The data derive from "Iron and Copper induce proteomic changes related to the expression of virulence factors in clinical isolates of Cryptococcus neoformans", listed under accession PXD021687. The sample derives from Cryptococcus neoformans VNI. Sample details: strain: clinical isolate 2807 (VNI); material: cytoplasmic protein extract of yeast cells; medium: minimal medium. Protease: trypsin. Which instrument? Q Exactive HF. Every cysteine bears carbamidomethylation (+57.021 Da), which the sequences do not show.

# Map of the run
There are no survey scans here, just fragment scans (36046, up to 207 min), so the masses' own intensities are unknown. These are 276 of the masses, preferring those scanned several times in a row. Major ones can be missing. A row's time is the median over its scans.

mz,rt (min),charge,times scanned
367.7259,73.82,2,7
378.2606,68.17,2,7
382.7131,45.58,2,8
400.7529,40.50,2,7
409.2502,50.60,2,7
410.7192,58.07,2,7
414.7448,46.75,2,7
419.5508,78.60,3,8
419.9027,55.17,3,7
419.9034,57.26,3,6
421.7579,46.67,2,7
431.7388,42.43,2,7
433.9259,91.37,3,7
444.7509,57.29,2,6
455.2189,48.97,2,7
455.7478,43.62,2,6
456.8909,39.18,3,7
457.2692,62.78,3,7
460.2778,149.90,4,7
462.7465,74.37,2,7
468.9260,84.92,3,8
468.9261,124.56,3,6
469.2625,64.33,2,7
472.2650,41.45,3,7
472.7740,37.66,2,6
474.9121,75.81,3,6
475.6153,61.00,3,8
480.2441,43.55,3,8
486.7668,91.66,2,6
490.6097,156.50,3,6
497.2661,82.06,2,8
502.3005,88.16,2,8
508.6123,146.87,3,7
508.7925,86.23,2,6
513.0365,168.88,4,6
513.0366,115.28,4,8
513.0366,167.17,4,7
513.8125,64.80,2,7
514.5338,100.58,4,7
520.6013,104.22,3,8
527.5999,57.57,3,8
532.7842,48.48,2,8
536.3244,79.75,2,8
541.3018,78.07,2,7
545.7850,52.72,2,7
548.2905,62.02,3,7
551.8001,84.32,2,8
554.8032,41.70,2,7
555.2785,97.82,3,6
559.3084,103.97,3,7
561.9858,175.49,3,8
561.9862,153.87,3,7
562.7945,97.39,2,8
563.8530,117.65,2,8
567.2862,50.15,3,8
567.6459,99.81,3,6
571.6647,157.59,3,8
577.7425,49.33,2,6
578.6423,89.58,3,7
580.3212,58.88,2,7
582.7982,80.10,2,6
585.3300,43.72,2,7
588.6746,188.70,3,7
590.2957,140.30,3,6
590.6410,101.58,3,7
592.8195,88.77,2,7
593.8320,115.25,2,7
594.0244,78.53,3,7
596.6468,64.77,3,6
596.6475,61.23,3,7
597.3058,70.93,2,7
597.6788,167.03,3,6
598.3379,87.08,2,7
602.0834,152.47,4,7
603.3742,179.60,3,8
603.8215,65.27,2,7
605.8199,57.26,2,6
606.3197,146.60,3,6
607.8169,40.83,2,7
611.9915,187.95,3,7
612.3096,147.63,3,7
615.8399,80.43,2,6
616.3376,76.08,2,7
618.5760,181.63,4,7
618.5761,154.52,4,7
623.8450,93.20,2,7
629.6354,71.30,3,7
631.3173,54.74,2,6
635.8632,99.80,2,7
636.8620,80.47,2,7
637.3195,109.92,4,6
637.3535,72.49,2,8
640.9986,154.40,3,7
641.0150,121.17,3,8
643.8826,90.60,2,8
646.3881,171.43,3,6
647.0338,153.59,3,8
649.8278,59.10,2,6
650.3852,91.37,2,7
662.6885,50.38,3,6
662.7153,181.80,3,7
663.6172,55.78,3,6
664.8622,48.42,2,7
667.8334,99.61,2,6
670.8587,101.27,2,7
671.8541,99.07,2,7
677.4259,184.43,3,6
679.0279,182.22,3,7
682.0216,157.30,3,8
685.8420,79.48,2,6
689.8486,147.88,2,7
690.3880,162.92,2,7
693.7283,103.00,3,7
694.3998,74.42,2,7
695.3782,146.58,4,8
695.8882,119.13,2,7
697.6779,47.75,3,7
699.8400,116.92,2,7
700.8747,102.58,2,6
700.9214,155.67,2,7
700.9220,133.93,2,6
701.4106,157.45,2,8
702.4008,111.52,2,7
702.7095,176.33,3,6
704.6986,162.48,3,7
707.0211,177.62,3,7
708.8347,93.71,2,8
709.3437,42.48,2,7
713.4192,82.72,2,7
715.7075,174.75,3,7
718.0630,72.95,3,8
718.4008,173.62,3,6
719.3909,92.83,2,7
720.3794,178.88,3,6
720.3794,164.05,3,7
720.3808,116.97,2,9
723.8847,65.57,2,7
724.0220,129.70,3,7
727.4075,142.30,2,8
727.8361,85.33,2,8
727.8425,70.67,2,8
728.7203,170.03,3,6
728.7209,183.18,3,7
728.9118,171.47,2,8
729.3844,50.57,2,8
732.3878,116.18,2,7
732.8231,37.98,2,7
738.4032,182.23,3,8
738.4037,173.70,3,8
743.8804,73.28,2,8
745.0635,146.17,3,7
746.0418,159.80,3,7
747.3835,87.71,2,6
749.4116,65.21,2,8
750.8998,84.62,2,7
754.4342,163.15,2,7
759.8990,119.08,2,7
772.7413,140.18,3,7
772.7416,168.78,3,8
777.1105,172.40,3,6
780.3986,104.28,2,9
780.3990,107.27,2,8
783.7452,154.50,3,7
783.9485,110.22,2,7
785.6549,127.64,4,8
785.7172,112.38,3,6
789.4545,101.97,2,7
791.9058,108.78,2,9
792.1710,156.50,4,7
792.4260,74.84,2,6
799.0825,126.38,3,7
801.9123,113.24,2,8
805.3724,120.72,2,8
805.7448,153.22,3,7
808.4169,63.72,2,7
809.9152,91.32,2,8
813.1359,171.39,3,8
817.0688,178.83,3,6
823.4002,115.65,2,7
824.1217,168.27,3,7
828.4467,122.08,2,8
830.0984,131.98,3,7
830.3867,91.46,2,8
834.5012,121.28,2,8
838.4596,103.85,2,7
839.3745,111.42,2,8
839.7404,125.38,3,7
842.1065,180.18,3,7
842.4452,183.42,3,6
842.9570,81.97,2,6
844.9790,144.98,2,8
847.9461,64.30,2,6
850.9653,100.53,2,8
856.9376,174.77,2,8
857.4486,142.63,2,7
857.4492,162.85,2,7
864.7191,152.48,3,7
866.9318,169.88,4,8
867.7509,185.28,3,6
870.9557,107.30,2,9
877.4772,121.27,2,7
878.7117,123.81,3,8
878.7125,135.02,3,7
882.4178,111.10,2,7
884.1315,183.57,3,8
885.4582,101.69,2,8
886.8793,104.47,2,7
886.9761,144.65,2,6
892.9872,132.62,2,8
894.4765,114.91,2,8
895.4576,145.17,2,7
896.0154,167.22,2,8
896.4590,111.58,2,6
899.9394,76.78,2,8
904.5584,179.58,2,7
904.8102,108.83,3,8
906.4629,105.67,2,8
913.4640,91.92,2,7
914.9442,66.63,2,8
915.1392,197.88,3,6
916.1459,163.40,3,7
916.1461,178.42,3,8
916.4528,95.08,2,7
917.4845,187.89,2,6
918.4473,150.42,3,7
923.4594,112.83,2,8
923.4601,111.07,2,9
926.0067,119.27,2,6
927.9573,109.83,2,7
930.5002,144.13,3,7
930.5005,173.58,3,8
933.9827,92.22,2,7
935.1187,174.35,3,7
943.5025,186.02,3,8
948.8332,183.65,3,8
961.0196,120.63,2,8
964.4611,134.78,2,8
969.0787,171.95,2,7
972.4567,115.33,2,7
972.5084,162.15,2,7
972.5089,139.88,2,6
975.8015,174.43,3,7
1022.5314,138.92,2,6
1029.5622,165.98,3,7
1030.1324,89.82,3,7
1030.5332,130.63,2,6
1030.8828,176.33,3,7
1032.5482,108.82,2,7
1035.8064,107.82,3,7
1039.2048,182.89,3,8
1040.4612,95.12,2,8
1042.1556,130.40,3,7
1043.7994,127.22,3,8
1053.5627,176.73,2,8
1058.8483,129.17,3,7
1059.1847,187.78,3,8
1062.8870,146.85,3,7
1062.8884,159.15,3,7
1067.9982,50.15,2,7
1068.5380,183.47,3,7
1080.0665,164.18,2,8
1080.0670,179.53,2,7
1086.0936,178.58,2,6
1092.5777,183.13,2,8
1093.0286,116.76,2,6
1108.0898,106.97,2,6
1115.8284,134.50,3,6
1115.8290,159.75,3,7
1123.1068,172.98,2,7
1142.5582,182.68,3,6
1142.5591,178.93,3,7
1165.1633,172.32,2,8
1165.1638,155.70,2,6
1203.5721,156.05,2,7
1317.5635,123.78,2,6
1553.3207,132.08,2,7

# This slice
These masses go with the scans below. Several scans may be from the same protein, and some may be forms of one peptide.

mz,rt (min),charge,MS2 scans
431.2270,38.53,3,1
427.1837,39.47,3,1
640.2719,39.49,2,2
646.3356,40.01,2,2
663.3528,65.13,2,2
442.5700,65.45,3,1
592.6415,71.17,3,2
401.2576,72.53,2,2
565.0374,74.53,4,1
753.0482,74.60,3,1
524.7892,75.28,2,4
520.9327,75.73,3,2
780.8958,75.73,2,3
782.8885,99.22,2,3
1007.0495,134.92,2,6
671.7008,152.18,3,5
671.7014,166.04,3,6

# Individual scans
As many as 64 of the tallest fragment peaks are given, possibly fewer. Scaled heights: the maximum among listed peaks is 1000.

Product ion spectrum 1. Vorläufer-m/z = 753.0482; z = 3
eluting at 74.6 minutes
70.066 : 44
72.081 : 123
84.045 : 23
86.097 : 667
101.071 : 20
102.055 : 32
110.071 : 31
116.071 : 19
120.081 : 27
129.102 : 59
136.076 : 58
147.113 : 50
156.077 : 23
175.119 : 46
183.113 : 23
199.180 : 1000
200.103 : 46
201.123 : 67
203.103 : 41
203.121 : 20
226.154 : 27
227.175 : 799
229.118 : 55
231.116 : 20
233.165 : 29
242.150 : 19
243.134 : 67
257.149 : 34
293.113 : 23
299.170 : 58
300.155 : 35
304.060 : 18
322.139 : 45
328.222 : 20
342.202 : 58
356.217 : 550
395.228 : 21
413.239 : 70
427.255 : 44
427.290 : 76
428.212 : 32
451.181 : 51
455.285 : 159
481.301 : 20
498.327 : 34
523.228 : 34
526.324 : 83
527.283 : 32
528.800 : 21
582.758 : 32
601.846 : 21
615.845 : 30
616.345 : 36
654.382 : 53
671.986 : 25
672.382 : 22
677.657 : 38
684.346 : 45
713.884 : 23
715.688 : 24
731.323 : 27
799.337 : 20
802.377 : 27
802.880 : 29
Assigned peaks: y1 = 175.119, y4 = 523.228, y6 = 799.337, y9^2 = 582.758, y13^2 = 802.377, y17^3 = 677.657, b2 = 227.175, b3 = 356.217, b4 = 455.285, b5 = 526.324, b6 = 654.382, b11^2 = 615.845, b12^2 = 672.382, a2 = 199.180, a3 = 328.222, a4 = 427.290, a5 = 498.327, internal-AQ = 200.103, internal-EV-28 = 201.123, internal-PK = 226.154, internal-EV = 229.118, internal-LE = 243.134, internal-VAQ = 299.170, internal-EVA = 300.155, internal-LEV = 342.202, internal-LEVA = 413.239, internal-EVAQ = 428.212, P immonium = 70.066, V immonium = 72.081, E-18 immonium = 84.045, L/I immonium = 86.097, Q immonium = 101.071, E immonium = 102.055, H immonium = 110.071, F immonium = 120.081, b11^2 iso1 = 616.345, y13^2 iso1 = 802.880
Candidate: LLEVAQVPKDHLDEFCSTR
Assignment confidence: high
From: UTP--glucose-1-phosphate uridylyltransferase (CNAG_02748, J9VMZ2)

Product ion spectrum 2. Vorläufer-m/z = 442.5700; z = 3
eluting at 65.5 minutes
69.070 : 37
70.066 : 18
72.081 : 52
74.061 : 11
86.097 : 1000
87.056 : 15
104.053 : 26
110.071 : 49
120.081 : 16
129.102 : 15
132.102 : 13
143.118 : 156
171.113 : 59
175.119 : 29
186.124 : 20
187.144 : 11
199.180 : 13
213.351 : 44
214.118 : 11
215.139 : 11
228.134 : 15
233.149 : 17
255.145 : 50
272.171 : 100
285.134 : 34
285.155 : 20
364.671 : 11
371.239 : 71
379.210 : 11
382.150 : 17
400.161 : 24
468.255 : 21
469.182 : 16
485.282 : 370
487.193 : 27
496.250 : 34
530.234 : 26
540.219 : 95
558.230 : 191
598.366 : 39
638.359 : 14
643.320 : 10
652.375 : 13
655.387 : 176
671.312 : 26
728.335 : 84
Assigned peaks: y1 = 175.119, y2 = 272.171, y3 = 371.239, y3^2 = 186.124, y4 = 485.282, y5 = 598.366, y6 = 655.387, b2 = 285.134, b3 = 400.161, b4 = 487.193, b5 = 558.230, b6 = 671.312, b7 = 728.335, b7^2 = 364.671, y2-17 = 255.145, y4-17 = 468.255, y6-17 = 638.359, b3-18 = 382.150, b4-18 = 469.182, b5-18 = 540.219, a5 = 530.234, a6 = 643.320, internal-IG-28 = 143.118, internal-IG = 171.113, internal-NV = 214.118, internal-IN = 228.134, internal-GIN = 285.155, P immonium = 70.066, V immonium = 72.081, L/I immonium = 86.097, N immonium = 87.056, H immonium = 110.071, F immonium = 120.081
Candidate: HFDSAIGINVPR
Assignment confidence: high
From: UTP--glucose-1-phosphate uridylyltransferase (CNAG_02748, J9VMZ2)

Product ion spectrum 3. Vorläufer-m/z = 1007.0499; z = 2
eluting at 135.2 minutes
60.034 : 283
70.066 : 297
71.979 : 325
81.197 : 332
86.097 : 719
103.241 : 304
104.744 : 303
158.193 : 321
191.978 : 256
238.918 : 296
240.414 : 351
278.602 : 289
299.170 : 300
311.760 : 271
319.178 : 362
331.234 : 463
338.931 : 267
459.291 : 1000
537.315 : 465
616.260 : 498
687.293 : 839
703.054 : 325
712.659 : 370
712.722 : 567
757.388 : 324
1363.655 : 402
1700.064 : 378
Assigned peaks: y3 = 331.234, y5 = 459.291, b6 = 616.260, b7 = 687.293, internal-QAV = 299.170, L/I immonium = 86.097
Candidate: VTDDGQAVIQLETAIGAAIK
Assignment confidence: low
From: UTP--glucose-1-phosphate uridylyltransferase (CNAG_02748, J9VMZ2), if the peptide is right

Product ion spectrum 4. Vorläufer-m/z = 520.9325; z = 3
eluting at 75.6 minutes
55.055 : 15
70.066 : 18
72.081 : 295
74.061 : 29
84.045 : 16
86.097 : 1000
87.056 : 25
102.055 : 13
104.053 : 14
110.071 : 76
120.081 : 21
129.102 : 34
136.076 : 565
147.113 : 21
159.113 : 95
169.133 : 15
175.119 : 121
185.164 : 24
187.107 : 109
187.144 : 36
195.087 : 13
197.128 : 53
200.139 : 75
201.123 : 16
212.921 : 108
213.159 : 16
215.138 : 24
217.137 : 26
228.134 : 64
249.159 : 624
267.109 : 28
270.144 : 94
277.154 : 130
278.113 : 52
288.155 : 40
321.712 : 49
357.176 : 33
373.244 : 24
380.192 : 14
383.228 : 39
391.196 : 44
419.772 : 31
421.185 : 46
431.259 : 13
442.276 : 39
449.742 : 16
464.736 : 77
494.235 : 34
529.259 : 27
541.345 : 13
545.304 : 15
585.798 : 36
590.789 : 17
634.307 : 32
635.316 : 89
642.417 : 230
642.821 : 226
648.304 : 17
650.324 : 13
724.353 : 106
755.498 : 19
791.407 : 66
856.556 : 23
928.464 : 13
Assigned peaks: y1 = 175.119, y3 = 421.185, y5 = 635.316, y7 = 791.407, y8 = 928.464, y8^2 = 464.736, y9^2 = 529.259, y10^2 = 585.798, y11^2 = 642.821, y12^2 = 724.353, b2 = 277.154, b3 = 391.196, y11-17^2 = 634.307, a2 = 249.159, internal-VL-28 = 185.164, internal-LT-28 = 187.144, internal-HG = 195.087, internal-LT-18 = 197.128, internal-NL-28 = 200.139, internal-VL = 213.159, internal-LT = 215.138, internal-NL = 228.134, internal-EH = 267.109, internal-YN = 278.113, internal-NLE = 357.176, internal-LEH = 380.192, internal-NLEH = 494.235, V immonium = 72.081, T immonium = 74.061, E-18 immonium = 84.045, L/I immonium = 86.097, N immonium = 87.056, E immonium = 102.055, M immonium = 104.053, H immonium = 110.071, Y immonium = 136.076
Candidate: LYNLEHGVLTMDR
Assignment confidence: high
From: UTP--glucose-1-phosphate uridylyltransferase (CNAG_02748, J9VMZ2)

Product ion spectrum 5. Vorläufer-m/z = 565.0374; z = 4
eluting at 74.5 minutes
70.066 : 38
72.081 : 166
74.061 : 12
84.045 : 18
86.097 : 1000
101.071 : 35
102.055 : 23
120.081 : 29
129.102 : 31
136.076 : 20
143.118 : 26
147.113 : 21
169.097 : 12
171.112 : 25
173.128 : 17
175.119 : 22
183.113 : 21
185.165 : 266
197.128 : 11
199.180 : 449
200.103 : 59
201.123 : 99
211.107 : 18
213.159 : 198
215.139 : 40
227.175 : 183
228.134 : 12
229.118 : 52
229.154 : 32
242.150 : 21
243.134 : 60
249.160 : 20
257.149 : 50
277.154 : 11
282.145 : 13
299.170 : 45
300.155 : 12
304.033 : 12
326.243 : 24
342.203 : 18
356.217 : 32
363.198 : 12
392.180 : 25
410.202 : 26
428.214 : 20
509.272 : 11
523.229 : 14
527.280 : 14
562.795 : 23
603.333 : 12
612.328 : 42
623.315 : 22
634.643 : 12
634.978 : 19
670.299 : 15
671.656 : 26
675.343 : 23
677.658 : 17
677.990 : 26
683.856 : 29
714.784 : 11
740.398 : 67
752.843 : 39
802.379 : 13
Same neutral mass as scan 1, at another charge and at about the same time. The peaks in common include scan 1's b2, b3, y1, y4, y13^2 and y17^3.
Assigned peaks: y1 = 175.119, y3 = 363.198, y4 = 523.229, y5 = 670.299, y12^2 = 752.843, y13^2 = 802.379, y16^3 = 634.643, y17^3 = 677.658, b2 = 227.175, b3 = 356.217, a2 = 199.180, internal-VA-28 = 143.118, internal-VA = 171.112, internal-VP = 197.128, internal-AQ = 200.103, internal-EV-28 = 201.123, internal-EV-18 = 211.107, internal-LE-28 = 215.139, internal-QV = 228.134, internal-EV = 229.118, internal-LE = 243.134, internal-EVA-18 = 282.145, internal-VAQ = 299.170, internal-EVA = 300.155, internal-LEV = 342.203, internal-EVAQ = 428.214, P immonium = 70.066, V immonium = 72.081, T immonium = 74.061, E-18 immonium = 84.045, L/I immonium = 86.097, Q immonium = 101.071, E immonium = 102.055, F immonium = 120.081, y16^3 iso1 = 634.978, y17^3 iso1 = 677.990
Candidate: LLEVAQVPKDHLDEFCSTR
Assignment confidence: fairly high
From: UTP--glucose-1-phosphate uridylyltransferase (CNAG_02748, J9VMZ2)

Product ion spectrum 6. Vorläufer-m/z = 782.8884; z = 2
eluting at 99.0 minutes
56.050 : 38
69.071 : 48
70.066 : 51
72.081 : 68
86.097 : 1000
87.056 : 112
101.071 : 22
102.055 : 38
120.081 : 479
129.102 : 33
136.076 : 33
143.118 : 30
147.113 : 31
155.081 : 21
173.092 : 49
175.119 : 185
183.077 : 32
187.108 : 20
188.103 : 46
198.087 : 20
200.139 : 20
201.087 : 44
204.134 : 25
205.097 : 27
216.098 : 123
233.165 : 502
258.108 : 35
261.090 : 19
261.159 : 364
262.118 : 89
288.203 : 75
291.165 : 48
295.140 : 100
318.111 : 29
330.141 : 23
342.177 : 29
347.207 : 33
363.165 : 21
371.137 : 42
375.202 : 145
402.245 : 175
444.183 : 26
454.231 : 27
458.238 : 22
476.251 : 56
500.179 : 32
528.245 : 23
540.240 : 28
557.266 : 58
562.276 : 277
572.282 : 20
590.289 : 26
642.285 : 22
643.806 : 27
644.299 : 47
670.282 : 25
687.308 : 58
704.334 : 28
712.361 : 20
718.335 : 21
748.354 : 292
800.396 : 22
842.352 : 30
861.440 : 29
Assigned peaks: y1 = 175.119, y2 = 288.203, y3 = 402.245, y4 = 562.276, y5 = 748.354, y6 = 861.440, b2 = 261.159, b3 = 375.202, b4 = 476.251, b5 = 590.289, b6 = 704.334, y10-18^2 = 643.806, y10-17^2 = 644.299, b4-18 = 458.238, b5-18 = 572.282, b6-17 = 687.308, b7-17 = 800.396, a2 = 233.165, a3 = 347.207, internal-NT-28 = 188.103, internal-NT-18 = 198.087, internal-NT = 216.098, internal-FN = 262.118, internal-NTN = 330.141, internal-NNI = 342.177, internal-FNT = 363.165, internal-NTNN = 444.183, L/I immonium = 86.097, N immonium = 87.056, F immonium = 120.081
Candidate: IFNTNNIWCNLR
Assignment confidence: high
From: UTP--glucose-1-phosphate uridylyltransferase (CNAG_02748, J9VMZ2)

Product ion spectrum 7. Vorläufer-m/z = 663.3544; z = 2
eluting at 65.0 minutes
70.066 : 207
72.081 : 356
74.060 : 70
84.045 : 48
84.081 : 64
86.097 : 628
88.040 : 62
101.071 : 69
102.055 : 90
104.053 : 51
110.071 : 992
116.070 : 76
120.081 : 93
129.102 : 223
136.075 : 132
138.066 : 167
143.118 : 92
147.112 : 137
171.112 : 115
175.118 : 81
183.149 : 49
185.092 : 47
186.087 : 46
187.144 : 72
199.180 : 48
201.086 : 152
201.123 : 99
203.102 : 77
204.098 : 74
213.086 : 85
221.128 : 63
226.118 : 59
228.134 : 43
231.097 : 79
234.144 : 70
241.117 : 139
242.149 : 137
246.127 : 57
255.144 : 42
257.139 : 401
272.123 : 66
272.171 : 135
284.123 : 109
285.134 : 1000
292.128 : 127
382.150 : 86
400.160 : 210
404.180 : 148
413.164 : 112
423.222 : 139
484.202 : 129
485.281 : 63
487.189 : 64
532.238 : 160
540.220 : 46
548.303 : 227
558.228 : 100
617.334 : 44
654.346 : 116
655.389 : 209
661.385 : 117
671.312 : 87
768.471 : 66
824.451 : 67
Same neutral mass as scan 2, at another charge and at about the same time. Recurring here: that scan's b3, b4, b5, b6, y1, y2, y4 and y6.
Assigned peaks: y1 = 175.118, y2 = 272.171, y4 = 485.281, y6 = 655.389, y7 = 768.471, b2 = 285.134, b3 = 400.160, b4 = 487.189, b5 = 558.228, b6 = 671.312, y2-17 = 255.144, b3-18 = 382.150, b5-18 = 540.220, a2 = 257.139, precursor-18^2 = 654.346, internal-IG-28 = 143.118, internal-IG = 171.112, internal-IN = 228.134, internal-AIG = 242.149, P immonium = 70.066, V immonium = 72.081, L/I immonium = 86.097, D immonium = 88.040, H immonium = 110.071, F immonium = 120.081
Candidate: HFDSAIGINVPR
Assignment confidence: high
From: UTP--glucose-1-phosphate uridylyltransferase (CNAG_02748, J9VMZ2)

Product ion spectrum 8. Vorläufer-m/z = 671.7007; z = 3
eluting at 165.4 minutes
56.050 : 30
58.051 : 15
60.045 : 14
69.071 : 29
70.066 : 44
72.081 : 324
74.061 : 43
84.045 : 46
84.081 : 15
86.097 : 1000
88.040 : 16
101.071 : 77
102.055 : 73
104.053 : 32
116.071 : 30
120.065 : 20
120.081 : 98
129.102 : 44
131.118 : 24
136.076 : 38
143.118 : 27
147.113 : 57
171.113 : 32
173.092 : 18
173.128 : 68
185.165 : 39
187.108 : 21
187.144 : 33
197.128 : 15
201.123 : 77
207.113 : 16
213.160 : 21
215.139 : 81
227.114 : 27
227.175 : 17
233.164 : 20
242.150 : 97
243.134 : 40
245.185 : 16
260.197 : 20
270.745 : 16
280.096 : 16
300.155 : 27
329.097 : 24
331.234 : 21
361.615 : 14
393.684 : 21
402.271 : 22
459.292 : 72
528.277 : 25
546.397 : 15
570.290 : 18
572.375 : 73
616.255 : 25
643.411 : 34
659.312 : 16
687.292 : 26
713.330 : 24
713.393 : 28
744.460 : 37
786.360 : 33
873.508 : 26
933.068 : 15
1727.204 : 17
Assigned peaks: y1 = 147.113, y1^2 = 74.061, y2 = 260.197, y3 = 331.234, y4 = 402.271, y5 = 459.292, y6 = 572.375, y7 = 643.411, y8 = 744.460, y9 = 873.508, b2 = 201.123, b6 = 616.255, b7 = 687.292, b8 = 786.360, y1-18 = 129.102, a2 = 173.128, internal-AV-28 = 143.118, internal-AV = 171.113, internal-TA = 173.092, internal-VI-28 = 185.165, internal-VI = 213.160, internal-LE-28 = 215.139, internal-IQ = 242.150, internal-LE = 243.134, V immonium = 72.081, E-18 immonium = 84.045, K-17 immonium = 84.081, L/I immonium = 86.097, D immonium = 88.040, Q immonium = 101.071, E immonium = 102.055
Candidate: VTDDGQAVIQLETAIGAAIK
Assignment confidence: high
From: UTP--glucose-1-phosphate uridylyltransferase (CNAG_02748, J9VMZ2)

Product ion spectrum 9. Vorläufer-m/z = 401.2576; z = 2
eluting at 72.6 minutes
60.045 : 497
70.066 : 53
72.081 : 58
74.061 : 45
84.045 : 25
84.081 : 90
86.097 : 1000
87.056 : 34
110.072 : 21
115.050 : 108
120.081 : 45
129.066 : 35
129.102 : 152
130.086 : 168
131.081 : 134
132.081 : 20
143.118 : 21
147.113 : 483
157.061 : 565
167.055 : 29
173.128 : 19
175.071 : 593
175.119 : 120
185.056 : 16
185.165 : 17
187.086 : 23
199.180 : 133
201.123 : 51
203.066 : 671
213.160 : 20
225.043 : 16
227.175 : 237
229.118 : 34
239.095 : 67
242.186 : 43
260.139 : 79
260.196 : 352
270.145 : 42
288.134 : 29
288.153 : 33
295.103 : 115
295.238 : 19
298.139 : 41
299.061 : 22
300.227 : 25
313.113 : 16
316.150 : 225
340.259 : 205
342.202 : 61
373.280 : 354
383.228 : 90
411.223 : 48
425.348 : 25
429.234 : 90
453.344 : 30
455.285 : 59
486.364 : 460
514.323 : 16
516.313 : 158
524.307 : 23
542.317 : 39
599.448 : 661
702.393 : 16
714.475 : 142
Assigned peaks: y1 = 147.113, y2 = 260.196, y3 = 373.280, y4 = 486.364, y5 = 599.448, y5^2 = 300.227, y6 = 714.475, b2 = 203.066, b3 = 316.150, b4 = 429.234, b5 = 542.317, y1-18 = 129.102, y1-17 = 130.086, y2-18 = 242.186, b2-18 = 185.056, b3-18 = 298.139, b4-18 = 411.223, b5-18 = 524.307, a1 = 60.045, a2 = 175.071, a3 = 288.153, a5 = 514.323, internal-LL-28 = 199.180, internal-DL-28 = 201.123, internal-LL = 227.175, internal-DL = 229.118, internal-LLL = 340.259, internal-DLL = 342.202, internal-LLLI = 453.344, internal-DLLL = 455.285, K-17 immonium = 84.081, L/I immonium = 86.097
Candidate: SDLLLIK
Assignment confidence: fairly high
From: UTP--glucose-1-phosphate uridylyltransferase (CNAG_02748, J9VMZ2)

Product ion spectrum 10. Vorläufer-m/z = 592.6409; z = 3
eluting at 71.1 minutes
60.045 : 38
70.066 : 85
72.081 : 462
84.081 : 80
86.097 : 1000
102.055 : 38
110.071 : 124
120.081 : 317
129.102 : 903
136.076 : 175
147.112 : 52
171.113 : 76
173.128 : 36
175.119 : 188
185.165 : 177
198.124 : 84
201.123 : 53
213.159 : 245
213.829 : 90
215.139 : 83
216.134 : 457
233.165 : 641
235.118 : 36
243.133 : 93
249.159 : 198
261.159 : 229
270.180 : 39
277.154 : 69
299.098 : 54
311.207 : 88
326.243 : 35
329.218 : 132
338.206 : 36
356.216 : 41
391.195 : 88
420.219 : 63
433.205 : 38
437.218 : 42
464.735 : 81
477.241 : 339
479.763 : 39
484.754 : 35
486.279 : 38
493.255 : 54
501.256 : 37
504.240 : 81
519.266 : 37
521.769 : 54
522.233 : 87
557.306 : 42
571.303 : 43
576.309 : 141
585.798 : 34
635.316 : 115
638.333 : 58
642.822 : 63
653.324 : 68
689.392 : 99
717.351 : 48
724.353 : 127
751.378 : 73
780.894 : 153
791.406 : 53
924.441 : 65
Against scan 4, this peptide measures about 215.13 Da heavier. The peaks in common include scan 4's y1, y5, y7, y8^2, y10^2, y11^2 and y12^2.
Assigned peaks: y1 = 175.119, y4 = 522.233, y5 = 635.316, y7 = 791.406, y8^2 = 464.735, y10^2 = 585.798, y11^2 = 642.822, y12^2 = 724.353, y13^2 = 780.894, b2 = 216.134, b3 = 329.218, b8^2 = 493.255, b9^2 = 521.769, b10^2 = 571.303, b2-18 = 198.124, b3-18 = 311.207, a1 = 60.045, internal-VL-28 = 185.165, internal-VL = 213.159, internal-LT = 215.139, internal-LE = 243.133, internal-LY-28 = 249.159, internal-GVL = 270.180, internal-LY = 277.154, internal-LYN = 391.195, V immonium = 72.081, K-17 immonium = 84.081, L/I immonium = 86.097, E immonium = 102.055, H immonium = 110.071, Y immonium = 136.076
Candidate: SKLYNLEHGVLTMDR
Assignment confidence: high
From: UTP--glucose-1-phosphate uridylyltransferase (CNAG_02748, J9VMZ2)

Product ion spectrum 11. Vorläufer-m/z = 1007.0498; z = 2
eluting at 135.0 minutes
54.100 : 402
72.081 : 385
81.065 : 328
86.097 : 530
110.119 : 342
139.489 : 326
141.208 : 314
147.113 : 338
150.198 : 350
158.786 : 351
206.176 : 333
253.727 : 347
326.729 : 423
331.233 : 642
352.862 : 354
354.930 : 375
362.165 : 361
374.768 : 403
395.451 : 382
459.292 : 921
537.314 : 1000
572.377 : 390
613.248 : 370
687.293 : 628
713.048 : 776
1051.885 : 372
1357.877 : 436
The same neutral mass as scan 8, in a different charge state, but 30 min earlier. Shared peaks include that scan's b7, y1, y3, y5 and y6.
Assigned peaks: y1 = 147.113, y3 = 331.233, y5 = 459.292, y6 = 572.377, b7 = 687.293, V immonium = 72.081, L/I immonium = 86.097
Candidate: VTDDGQAVIQLETAIGAAIK
Assignment confidence: fairly high
From: UTP--glucose-1-phosphate uridylyltransferase (CNAG_02748, J9VMZ2)

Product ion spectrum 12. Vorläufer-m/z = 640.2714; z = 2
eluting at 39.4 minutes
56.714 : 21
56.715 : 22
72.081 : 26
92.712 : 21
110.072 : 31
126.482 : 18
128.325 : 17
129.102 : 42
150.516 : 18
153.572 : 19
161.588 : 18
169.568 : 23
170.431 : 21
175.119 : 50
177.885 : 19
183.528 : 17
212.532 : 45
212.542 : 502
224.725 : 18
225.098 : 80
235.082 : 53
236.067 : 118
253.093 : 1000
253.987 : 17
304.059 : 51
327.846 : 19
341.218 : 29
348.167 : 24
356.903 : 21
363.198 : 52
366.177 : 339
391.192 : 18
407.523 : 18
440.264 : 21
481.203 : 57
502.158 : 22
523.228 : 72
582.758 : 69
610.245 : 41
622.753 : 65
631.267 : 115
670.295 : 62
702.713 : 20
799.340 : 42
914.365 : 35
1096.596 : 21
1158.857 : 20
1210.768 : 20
Compared with scan 5, this peptide measures about 977.59 Da lighter. Recurring here: scan 5's y1, y3, y4 and y5.
Assigned peaks: y1 = 175.119, y3 = 363.198, y4 = 523.228, y5 = 670.295, y6 = 799.340, y7 = 914.365, y9^2 = 582.758, b2 = 253.093, b3 = 366.177, b4 = 481.203, b5 = 610.245, b2-18 = 235.082, b3-18 = 348.167, a2 = 225.098, precursor-18^2 = 631.267, H immonium = 110.072
Candidate: DHLDEFCSTR
Assignment confidence: high
From: UTP--glucose-1-phosphate uridylyltransferase (CNAG_02748, J9VMZ2)

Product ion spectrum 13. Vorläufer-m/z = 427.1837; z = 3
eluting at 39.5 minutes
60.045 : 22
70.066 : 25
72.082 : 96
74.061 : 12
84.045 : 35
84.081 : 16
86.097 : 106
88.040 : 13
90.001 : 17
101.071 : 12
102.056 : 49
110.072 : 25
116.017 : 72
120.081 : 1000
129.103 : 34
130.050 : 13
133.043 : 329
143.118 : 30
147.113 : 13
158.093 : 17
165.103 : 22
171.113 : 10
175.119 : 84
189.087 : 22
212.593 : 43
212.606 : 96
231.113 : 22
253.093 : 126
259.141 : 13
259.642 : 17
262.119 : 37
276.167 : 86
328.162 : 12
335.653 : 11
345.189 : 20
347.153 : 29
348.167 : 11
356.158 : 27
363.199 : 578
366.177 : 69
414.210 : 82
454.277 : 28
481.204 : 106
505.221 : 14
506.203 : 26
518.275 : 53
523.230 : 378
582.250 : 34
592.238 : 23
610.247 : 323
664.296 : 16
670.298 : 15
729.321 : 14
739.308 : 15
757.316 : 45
Same neutral mass as scan 12, at another charge and at about the same time. The peaks in common include that scan's b2, b3, b4, b5, y1, y3, y4 and y5.
Assigned peaks: y1 = 175.119, y2 = 276.167, y3 = 363.199, y4 = 523.230, y4^2 = 262.119, y5 = 670.298, y5^2 = 335.653, b2 = 253.093, b3 = 366.177, b4 = 481.204, b5 = 610.247, b6 = 757.316, y1-17 = 158.093, y2-17 = 259.141, y3-18 = 345.189, y4-18 = 505.221, y4-17 = 506.203, b3-18 = 348.167, b5-18 = 592.238, b6-18 = 739.308, a1 = 88.040, a5 = 582.250, a6 = 729.321, internal-ST = 189.087, S immonium = 60.045, T immonium = 74.061, E-18 immonium = 84.045, L/I immonium = 86.097, E immonium = 102.056, H immonium = 110.072, F immonium = 120.081, C(cam) immonium = 133.043
Candidate: DHLDEFCSTR
Assignment confidence: high
From: UTP--glucose-1-phosphate uridylyltransferase (CNAG_02748, J9VMZ2)

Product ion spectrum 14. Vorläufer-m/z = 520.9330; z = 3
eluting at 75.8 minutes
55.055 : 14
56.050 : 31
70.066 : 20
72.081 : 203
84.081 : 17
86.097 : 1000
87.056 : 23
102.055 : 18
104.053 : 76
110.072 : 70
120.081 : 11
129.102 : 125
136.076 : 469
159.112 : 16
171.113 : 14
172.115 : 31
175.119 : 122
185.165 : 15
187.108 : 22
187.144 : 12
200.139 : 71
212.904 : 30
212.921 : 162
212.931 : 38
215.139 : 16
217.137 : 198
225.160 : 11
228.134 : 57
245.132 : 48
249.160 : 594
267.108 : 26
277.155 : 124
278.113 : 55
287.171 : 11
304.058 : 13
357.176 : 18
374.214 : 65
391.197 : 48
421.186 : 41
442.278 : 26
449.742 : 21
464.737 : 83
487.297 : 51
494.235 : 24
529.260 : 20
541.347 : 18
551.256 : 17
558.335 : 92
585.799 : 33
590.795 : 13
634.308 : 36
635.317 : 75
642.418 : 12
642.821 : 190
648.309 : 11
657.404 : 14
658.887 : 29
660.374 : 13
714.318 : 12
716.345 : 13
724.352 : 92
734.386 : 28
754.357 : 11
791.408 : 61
The same precursor as scan 4 and at about the same time. Shared peaks include scan 4's y3, y5, y7, y8^2, y9^2, y10^2, y11^2 and y12^2.
Assigned peaks: y1 = 175.119, y3 = 421.186, y5 = 635.317, y6 = 734.386, y7 = 791.408, y8^2 = 464.737, y9^2 = 529.260, y10^2 = 585.799, y11^2 = 642.821, y12^2 = 724.352, b2 = 277.155, b3 = 391.197, y11-17^2 = 634.308, a2 = 249.160, internal-LT-28 = 187.144, internal-NL-28 = 200.139, internal-LT = 215.139, internal-NL = 228.134, internal-EH = 267.108, internal-YN = 278.113, internal-NLE = 357.176, internal-NLEH = 494.235, V immonium = 72.081, L/I immonium = 86.097, N immonium = 87.056, E immonium = 102.055, M immonium = 104.053, H immonium = 110.072, Y immonium = 136.076
Candidate: LYNLEHGVLTMDR
Assignment confidence: high
From: UTP--glucose-1-phosphate uridylyltransferase (CNAG_02748, J9VMZ2)

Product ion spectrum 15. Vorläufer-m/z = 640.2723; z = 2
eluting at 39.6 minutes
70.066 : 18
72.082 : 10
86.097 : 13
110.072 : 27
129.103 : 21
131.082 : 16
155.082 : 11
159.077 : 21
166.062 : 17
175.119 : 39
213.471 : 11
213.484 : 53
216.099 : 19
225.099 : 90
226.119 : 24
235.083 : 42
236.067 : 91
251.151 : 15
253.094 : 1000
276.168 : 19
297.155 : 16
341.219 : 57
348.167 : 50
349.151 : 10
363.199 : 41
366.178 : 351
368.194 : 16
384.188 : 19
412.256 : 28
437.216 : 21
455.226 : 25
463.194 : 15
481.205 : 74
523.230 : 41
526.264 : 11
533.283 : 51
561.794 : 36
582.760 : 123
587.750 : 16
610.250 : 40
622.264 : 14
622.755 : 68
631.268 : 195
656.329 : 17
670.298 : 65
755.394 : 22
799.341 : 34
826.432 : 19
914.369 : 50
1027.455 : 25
The same neutral mass as scan 13, at another charge and at about the same time. Shared peaks include that scan's b3, b4, b5, y1, y2, y3, y4 and y5.
Assigned peaks: y1 = 175.119, y2 = 276.168, y3 = 363.199, y4 = 523.230, y5 = 670.298, y6 = 799.341, y7 = 914.369, y8 = 1027.455, y9^2 = 582.760, b2 = 253.094, b3 = 366.178, b4 = 481.205, b5 = 610.250, b2-18 = 235.083, b3-18 = 348.167, b4-18 = 463.194, a2 = 225.099, precursor-18^2 = 631.268, internal-HL = 251.151, L/I immonium = 86.097, H immonium = 110.072
Candidate: DHLDEFCSTR
Assignment confidence: high
From: UTP--glucose-1-phosphate uridylyltransferase (CNAG_02748, J9VMZ2)

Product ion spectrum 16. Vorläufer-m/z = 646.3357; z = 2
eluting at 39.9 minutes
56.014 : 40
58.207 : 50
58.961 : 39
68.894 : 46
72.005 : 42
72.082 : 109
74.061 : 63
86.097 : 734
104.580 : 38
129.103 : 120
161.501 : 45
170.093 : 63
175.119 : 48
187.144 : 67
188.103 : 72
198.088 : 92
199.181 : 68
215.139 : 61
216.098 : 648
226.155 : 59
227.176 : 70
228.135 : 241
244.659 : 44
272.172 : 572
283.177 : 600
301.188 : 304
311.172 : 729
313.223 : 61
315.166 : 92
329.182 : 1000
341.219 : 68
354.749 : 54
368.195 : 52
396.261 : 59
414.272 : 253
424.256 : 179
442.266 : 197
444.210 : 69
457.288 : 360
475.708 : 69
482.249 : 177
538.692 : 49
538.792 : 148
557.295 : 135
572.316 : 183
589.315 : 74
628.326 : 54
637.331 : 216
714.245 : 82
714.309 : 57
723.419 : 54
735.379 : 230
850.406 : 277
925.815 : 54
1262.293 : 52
Assigned peaks: y1 = 175.119, y2 = 272.172, y4 = 457.288, y5 = 572.316, y6 = 735.379, y6^2 = 368.195, y7 = 850.406, y8^2 = 482.249, y9^2 = 538.792, y10^2 = 589.315, b3 = 216.098, b4 = 329.182, b5 = 442.266, b6 = 557.295, b3-18 = 198.088, b4-18 = 311.172, b5-18 = 424.256, a3 = 188.103, a4 = 301.188, a5 = 414.272, precursor-18^2 = 637.331, internal-TI-28 = 187.144, internal-II-28 = 199.181, internal-TI = 215.139, internal-KP = 226.155, internal-II = 227.176, internal-GKP = 283.177, T immonium = 74.061, L/I immonium = 86.097
Candidate: GGTIIDYDGKPR
Assignment confidence: high
From: UTP--glucose-1-phosphate uridylyltransferase (CNAG_02748, J9VMZ2)

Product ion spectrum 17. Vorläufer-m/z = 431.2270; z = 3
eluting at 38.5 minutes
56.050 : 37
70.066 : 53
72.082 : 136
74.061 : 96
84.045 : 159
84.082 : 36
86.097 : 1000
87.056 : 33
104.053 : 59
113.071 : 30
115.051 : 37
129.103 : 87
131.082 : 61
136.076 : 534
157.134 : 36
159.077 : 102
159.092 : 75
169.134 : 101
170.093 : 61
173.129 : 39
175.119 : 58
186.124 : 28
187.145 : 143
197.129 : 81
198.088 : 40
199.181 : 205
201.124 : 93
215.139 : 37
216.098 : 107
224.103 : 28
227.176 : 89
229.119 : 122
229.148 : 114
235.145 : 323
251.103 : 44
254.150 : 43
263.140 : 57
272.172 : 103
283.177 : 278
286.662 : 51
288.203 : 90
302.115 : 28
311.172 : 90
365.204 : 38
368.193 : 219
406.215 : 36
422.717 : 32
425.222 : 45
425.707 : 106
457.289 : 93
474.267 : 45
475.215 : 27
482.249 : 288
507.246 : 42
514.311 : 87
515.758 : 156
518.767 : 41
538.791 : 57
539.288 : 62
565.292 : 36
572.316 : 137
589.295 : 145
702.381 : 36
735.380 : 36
The same neutral mass as scan 16, in a different charge state. Shared peaks include that scan's y1, y2, y4, y5, y6, y6^2, y8^2 and y9^2.
Assigned peaks: y1 = 175.119, y2 = 272.172, y4 = 457.289, y4^2 = 229.148, y5 = 572.316, y5^2 = 286.662, y6 = 735.380, y6^2 = 368.193, y7^2 = 425.707, y8^2 = 482.249, y9^2 = 538.791, b2 = 115.051, b3 = 216.098, b3-18 = 198.088, b4-18 = 311.172, b6-18 = 539.288, a2 = 87.056, precursor-18^3 = 425.222, internal-GT-28 = 131.082, internal-GT = 159.077, internal-GK = 186.124, internal-TI-28 = 187.145, internal-TI-18 = 197.129, internal-II-28 = 199.181, internal-ID-28 = 201.124, internal-TI = 215.139, internal-II = 227.176, internal-ID = 229.119, internal-GKP = 283.177, P immonium = 70.066, T immonium = 74.061, K-17 immonium = 84.082, L/I immonium = 86.097, Y immonium = 136.076
Candidate: GGTIIDYDGKPR
Assignment confidence: high
From: UTP--glucose-1-phosphate uridylyltransferase (CNAG_02748, J9VMZ2)

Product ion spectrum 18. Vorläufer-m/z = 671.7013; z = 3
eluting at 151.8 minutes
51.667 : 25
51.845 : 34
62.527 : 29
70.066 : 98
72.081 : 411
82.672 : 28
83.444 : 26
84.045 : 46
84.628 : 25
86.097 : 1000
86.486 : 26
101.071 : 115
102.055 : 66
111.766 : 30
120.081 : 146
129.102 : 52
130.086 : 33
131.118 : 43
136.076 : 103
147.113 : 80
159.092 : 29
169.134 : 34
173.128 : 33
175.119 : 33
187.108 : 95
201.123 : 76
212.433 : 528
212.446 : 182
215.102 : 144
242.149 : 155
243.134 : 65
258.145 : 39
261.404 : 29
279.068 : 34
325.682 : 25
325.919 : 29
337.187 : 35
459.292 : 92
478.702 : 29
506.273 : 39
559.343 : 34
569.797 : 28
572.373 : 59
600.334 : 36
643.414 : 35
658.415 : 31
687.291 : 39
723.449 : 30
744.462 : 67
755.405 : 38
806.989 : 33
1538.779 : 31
Same precursor as scan 8, but 14 min earlier. Shared peaks include that scan's b2, b7, y1, y5, y6, y7 and y8.
Assigned peaks: y1 = 147.113, y5 = 459.292, y6 = 572.373, y7 = 643.414, y8 = 744.462, b2 = 201.123, b7 = 687.291, y1-18 = 129.102, y1-17 = 130.086, a2 = 173.128, internal-IQ = 242.149, internal-LE = 243.134, V immonium = 72.081, E-18 immonium = 84.045, L/I immonium = 86.097, Q immonium = 101.071, E immonium = 102.055
Candidate: VTDDGQAVIQLETAIGAAIK
Assignment confidence: fairly high
From: UTP--glucose-1-phosphate uridylyltransferase (CNAG_02748, J9VMZ2)

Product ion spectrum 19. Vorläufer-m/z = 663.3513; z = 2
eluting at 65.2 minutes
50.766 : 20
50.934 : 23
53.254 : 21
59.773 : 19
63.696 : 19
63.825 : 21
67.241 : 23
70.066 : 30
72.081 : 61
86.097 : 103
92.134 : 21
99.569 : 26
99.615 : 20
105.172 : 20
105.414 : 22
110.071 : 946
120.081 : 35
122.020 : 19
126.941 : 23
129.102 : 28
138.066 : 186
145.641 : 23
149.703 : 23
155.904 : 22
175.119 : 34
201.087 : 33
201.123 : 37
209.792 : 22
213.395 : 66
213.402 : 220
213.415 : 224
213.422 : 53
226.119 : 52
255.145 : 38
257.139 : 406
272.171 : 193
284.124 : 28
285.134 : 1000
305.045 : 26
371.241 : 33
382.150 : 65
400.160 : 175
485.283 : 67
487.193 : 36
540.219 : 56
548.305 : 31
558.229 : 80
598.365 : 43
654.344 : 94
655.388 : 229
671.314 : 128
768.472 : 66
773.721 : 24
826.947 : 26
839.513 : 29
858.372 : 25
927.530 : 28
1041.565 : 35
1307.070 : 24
The same neutral mass as scan 2, in a different charge state and at about the same time. The peaks in common include scan 2's b5, b6, y1, y2, y3, y4, y5 and y6.
Assigned peaks: y1 = 175.119, y2 = 272.171, y3 = 371.241, y4 = 485.283, y5 = 598.365, y6 = 655.388, y7 = 768.472, y8 = 839.513, y10 = 1041.565, b2 = 285.134, b3 = 400.160, b4 = 487.193, b5 = 558.229, b6 = 671.314, y2-17 = 255.145, b3-18 = 382.150, b5-18 = 540.219, a2 = 257.139, precursor-18^2 = 654.344, P immonium = 70.066, V immonium = 72.081, L/I immonium = 86.097, H immonium = 110.071, F immonium = 120.081
Candidate: HFDSAIGINVPR
Assignment confidence: high
From: UTP--glucose-1-phosphate uridylyltransferase (CNAG_02748, J9VMZ2)

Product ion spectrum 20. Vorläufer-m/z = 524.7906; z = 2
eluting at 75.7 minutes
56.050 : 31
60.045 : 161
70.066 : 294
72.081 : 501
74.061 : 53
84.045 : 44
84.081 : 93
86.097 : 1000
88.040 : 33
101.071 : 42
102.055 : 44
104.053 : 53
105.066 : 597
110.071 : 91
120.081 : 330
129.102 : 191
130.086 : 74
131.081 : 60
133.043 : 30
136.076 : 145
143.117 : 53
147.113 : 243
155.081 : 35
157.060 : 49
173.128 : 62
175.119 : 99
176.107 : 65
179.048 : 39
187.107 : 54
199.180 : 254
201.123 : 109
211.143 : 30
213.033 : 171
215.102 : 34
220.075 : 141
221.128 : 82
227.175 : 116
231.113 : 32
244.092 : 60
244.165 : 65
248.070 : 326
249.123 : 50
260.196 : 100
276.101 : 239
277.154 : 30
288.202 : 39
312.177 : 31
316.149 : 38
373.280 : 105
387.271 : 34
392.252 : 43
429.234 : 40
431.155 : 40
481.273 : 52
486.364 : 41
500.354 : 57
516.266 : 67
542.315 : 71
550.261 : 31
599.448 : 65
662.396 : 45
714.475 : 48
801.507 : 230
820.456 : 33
Compared with scan 9, the neutral mass is about 247.07 Da heavier. Shared peaks include that scan's y1, y2, y3, y4, y5 and y6.
Assigned peaks: y1 = 147.113, y2 = 260.196, y3 = 373.280, y4 = 486.364, y5 = 599.448, y6 = 714.475, y7 = 801.507, y8^2 = 481.273, b2 = 248.070, y1-18 = 129.102, y1-17 = 130.086, y7-18^2 = 392.252, a1 = 60.045, a2 = 220.075, internal-SDL = 316.149, internal-SDLL = 429.234, K-17 immonium = 84.081, L/I immonium = 86.097, D immonium = 88.040, C(cam) immonium = 133.043
Candidate: SCSDLLLIK
Assignment confidence: high
From: UTP--glucose-1-phosphate uridylyltransferase (CNAG_02748, J9VMZ2)

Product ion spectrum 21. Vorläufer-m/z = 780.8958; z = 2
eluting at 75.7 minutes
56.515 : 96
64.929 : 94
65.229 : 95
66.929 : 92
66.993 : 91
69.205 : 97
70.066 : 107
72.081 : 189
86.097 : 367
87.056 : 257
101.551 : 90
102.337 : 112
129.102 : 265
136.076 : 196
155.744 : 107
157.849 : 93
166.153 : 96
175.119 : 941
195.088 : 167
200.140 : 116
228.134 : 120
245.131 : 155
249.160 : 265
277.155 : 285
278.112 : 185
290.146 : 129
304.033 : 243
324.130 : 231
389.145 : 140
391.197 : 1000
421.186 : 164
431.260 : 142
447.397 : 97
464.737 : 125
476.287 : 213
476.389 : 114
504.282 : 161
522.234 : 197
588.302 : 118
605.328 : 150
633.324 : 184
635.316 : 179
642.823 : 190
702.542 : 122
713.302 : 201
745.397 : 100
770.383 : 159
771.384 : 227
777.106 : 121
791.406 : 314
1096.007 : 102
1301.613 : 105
Same neutral mass as scan 14, at another charge and at about the same time. Recurring here: scan 14's b2, b3, y1, y3, y5, y7, y8^2 and y11^2.
Assigned peaks: y1 = 175.119, y2 = 290.146, y3 = 421.186, y4 = 522.234, y5 = 635.316, y7 = 791.406, y8^2 = 464.737, y11^2 = 642.823, b2 = 277.155, b3 = 391.197, b4 = 504.282, b5 = 633.324, b6 = 770.383, a2 = 249.160, a4 = 476.287, a5 = 605.328, internal-HG = 195.088, internal-NL-28 = 200.140, internal-NL = 228.134, internal-YN = 278.112, internal-EHG = 324.130, V immonium = 72.081, L/I immonium = 86.097, N immonium = 87.056, Y immonium = 136.076
Candidate: LYNLEHGVLTMDR
Assignment confidence: high
From: UTP--glucose-1-phosphate uridylyltransferase (CNAG_02748, J9VMZ2)

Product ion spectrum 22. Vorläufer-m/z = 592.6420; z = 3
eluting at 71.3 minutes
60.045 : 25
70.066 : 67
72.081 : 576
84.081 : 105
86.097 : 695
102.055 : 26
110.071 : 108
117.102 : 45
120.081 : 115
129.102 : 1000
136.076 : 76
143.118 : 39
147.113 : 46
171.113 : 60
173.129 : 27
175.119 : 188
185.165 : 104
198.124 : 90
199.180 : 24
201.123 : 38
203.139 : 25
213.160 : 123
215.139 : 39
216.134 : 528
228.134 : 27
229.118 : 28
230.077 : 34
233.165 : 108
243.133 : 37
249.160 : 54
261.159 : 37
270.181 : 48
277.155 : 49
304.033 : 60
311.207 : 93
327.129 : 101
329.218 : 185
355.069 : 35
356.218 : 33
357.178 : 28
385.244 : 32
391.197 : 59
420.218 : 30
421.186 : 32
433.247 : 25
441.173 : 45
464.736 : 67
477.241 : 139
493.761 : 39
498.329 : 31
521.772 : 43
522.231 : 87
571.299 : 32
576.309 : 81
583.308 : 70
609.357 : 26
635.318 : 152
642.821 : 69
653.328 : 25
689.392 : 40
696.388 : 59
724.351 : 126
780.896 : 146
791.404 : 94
Same precursor as scan 10 and at about the same time. The peaks in common include scan 10's y1, y4, y5, y7, y8^2, y11^2, y12^2 and y13^2.
Assigned peaks: y1 = 175.119, y3 = 421.186, y4 = 522.231, y5 = 635.318, y7 = 791.404, y8^2 = 464.736, y11^2 = 642.821, y12^2 = 724.351, y13^2 = 780.896, b2 = 216.134, b3 = 329.218, b9^2 = 521.772, b10^2 = 571.299, b2-18 = 198.124, b3-18 = 311.207, a1 = 60.045, internal-VL-28 = 185.165, internal-VL = 213.160, internal-LT = 215.139, internal-NL = 228.134, internal-LE = 243.133, internal-LY-28 = 249.160, internal-GVL = 270.181, internal-LY = 277.155, internal-NLE = 357.178, internal-LYN = 391.197, V immonium = 72.081, K-17 immonium = 84.081, L/I immonium = 86.097, E immonium = 102.055, H immonium = 110.071, Y immonium = 136.076
Candidate: SKLYNLEHGVLTMDR
Assignment confidence: high
From: UTP--glucose-1-phosphate uridylyltransferase (CNAG_02748, J9VMZ2)

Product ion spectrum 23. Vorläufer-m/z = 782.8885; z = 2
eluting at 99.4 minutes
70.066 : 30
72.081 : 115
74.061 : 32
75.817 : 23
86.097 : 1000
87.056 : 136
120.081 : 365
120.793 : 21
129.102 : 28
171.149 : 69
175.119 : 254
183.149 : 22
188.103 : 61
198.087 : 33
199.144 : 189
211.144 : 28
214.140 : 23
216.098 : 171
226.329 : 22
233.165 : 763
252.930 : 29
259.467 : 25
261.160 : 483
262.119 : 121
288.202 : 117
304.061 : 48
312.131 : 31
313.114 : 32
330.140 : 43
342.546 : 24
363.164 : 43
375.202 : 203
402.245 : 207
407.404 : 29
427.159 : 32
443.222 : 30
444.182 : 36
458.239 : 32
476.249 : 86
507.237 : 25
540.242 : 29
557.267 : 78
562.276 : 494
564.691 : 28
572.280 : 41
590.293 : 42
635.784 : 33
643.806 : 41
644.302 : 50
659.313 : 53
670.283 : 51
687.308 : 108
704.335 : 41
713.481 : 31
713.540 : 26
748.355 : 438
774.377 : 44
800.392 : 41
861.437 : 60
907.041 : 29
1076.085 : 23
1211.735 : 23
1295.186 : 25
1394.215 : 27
The same precursor as scan 6 and at about the same time. Recurring here: that scan's b5, b6, y1, y2, y3, y4, y5 and y6.
Assigned peaks: y1 = 175.119, y2 = 288.202, y3 = 402.245, y4 = 562.276, y5 = 748.355, y6 = 861.437, b2 = 261.160, b3 = 375.202, b4 = 476.249, b5 = 590.293, b6 = 704.335, y10-18^2 = 643.806, y10-17^2 = 644.302, b4-18 = 458.239, b5-18 = 572.280, b6-17 = 687.308, b7-17 = 800.392, a2 = 233.165, precursor-17^2 = 774.377, internal-NT-28 = 188.103, internal-NT-18 = 198.087, internal-NT = 216.098, internal-FN = 262.119, internal-NTN-18 = 312.131, internal-NTN = 330.140, internal-FNT = 363.164, internal-TNNI = 443.222, internal-NTNN = 444.182, T immonium = 74.061, L/I immonium = 86.097, N immonium = 87.056, F immonium = 120.081
Candidate: IFNTNNIWCNLR
Assignment confidence: high
From: UTP--glucose-1-phosphate uridylyltransferase (CNAG_02748, J9VMZ2)

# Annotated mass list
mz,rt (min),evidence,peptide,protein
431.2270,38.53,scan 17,GGTIIDYDGKPR,UTP--glucose-1-phosphate uridylyltransferase (J9VMZ2)
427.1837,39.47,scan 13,DHLDEFCSTR,UTP--glucose-1-phosphate uridylyltransferase (J9VMZ2)
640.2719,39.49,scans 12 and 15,DHLDEFCSTR,UTP--glucose-1-phosphate uridylyltransferase (J9VMZ2)
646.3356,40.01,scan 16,GGTIIDYDGKPR,UTP--glucose-1-phosphate uridylyltransferase (J9VMZ2)
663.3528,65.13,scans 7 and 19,HFDSAIGINVPR,UTP--glucose-1-phosphate uridylyltransferase (J9VMZ2)
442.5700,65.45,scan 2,HFDSAIGINVPR,UTP--glucose-1-phosphate uridylyltransferase (J9VMZ2)
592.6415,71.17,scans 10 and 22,SKLYNLEHGVLTMDR,UTP--glucose-1-phosphate uridylyltransferase (J9VMZ2)
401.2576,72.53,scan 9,SDLLLIK,UTP--glucose-1-phosphate uridylyltransferase (J9VMZ2)
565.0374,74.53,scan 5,LLEVAQVPKDHLDEFCSTR,UTP--glucose-1-phosphate uridylyltransferase (J9VMZ2)
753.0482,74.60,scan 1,LLEVAQVPKDHLDEFCSTR,UTP--glucose-1-phosphate uridylyltransferase (J9VMZ2)
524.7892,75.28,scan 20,SCSDLLLIK,UTP--glucose-1-phosphate uridylyltransferase (J9VMZ2)
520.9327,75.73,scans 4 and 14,LYNLEHGVLTMDR,UTP--glucose-1-phosphate uridylyltransferase (J9VMZ2)
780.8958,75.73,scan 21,LYNLEHGVLTMDR,UTP--glucose-1-phosphate uridylyltransferase (J9VMZ2)
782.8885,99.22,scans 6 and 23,IFNTNNIWCNLR,UTP--glucose-1-phosphate uridylyltransferase (J9VMZ2)
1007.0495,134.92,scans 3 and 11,VTDDGQAVIQLETAIGAAIK,UTP--glucose-1-phosphate uridylyltransferase (J9VMZ2)
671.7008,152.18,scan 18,VTDDGQAVIQLETAIGAAIK,UTP--glucose-1-phosphate uridylyltransferase (J9VMZ2)
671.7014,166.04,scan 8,VTDDGQAVIQLETAIGAAIK,UTP--glucose-1-phosphate uridylyltransferase (J9VMZ2)

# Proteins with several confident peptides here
- Scans 1, 2, 4, 5, 6, 7, 8, 9, 10, 11, 12, 13, 14, 15, 16, 17, 18, 19, 20, 21, 22 and 23: 10 peptides of UTP--glucose-1-phosphate uridylyltransferase (CNAG_02748, J9VMZ2). These scans cover residues 287-317, 321-332, 353-384 and 392-415 of its 503 residues. Scan 3 may belong here too.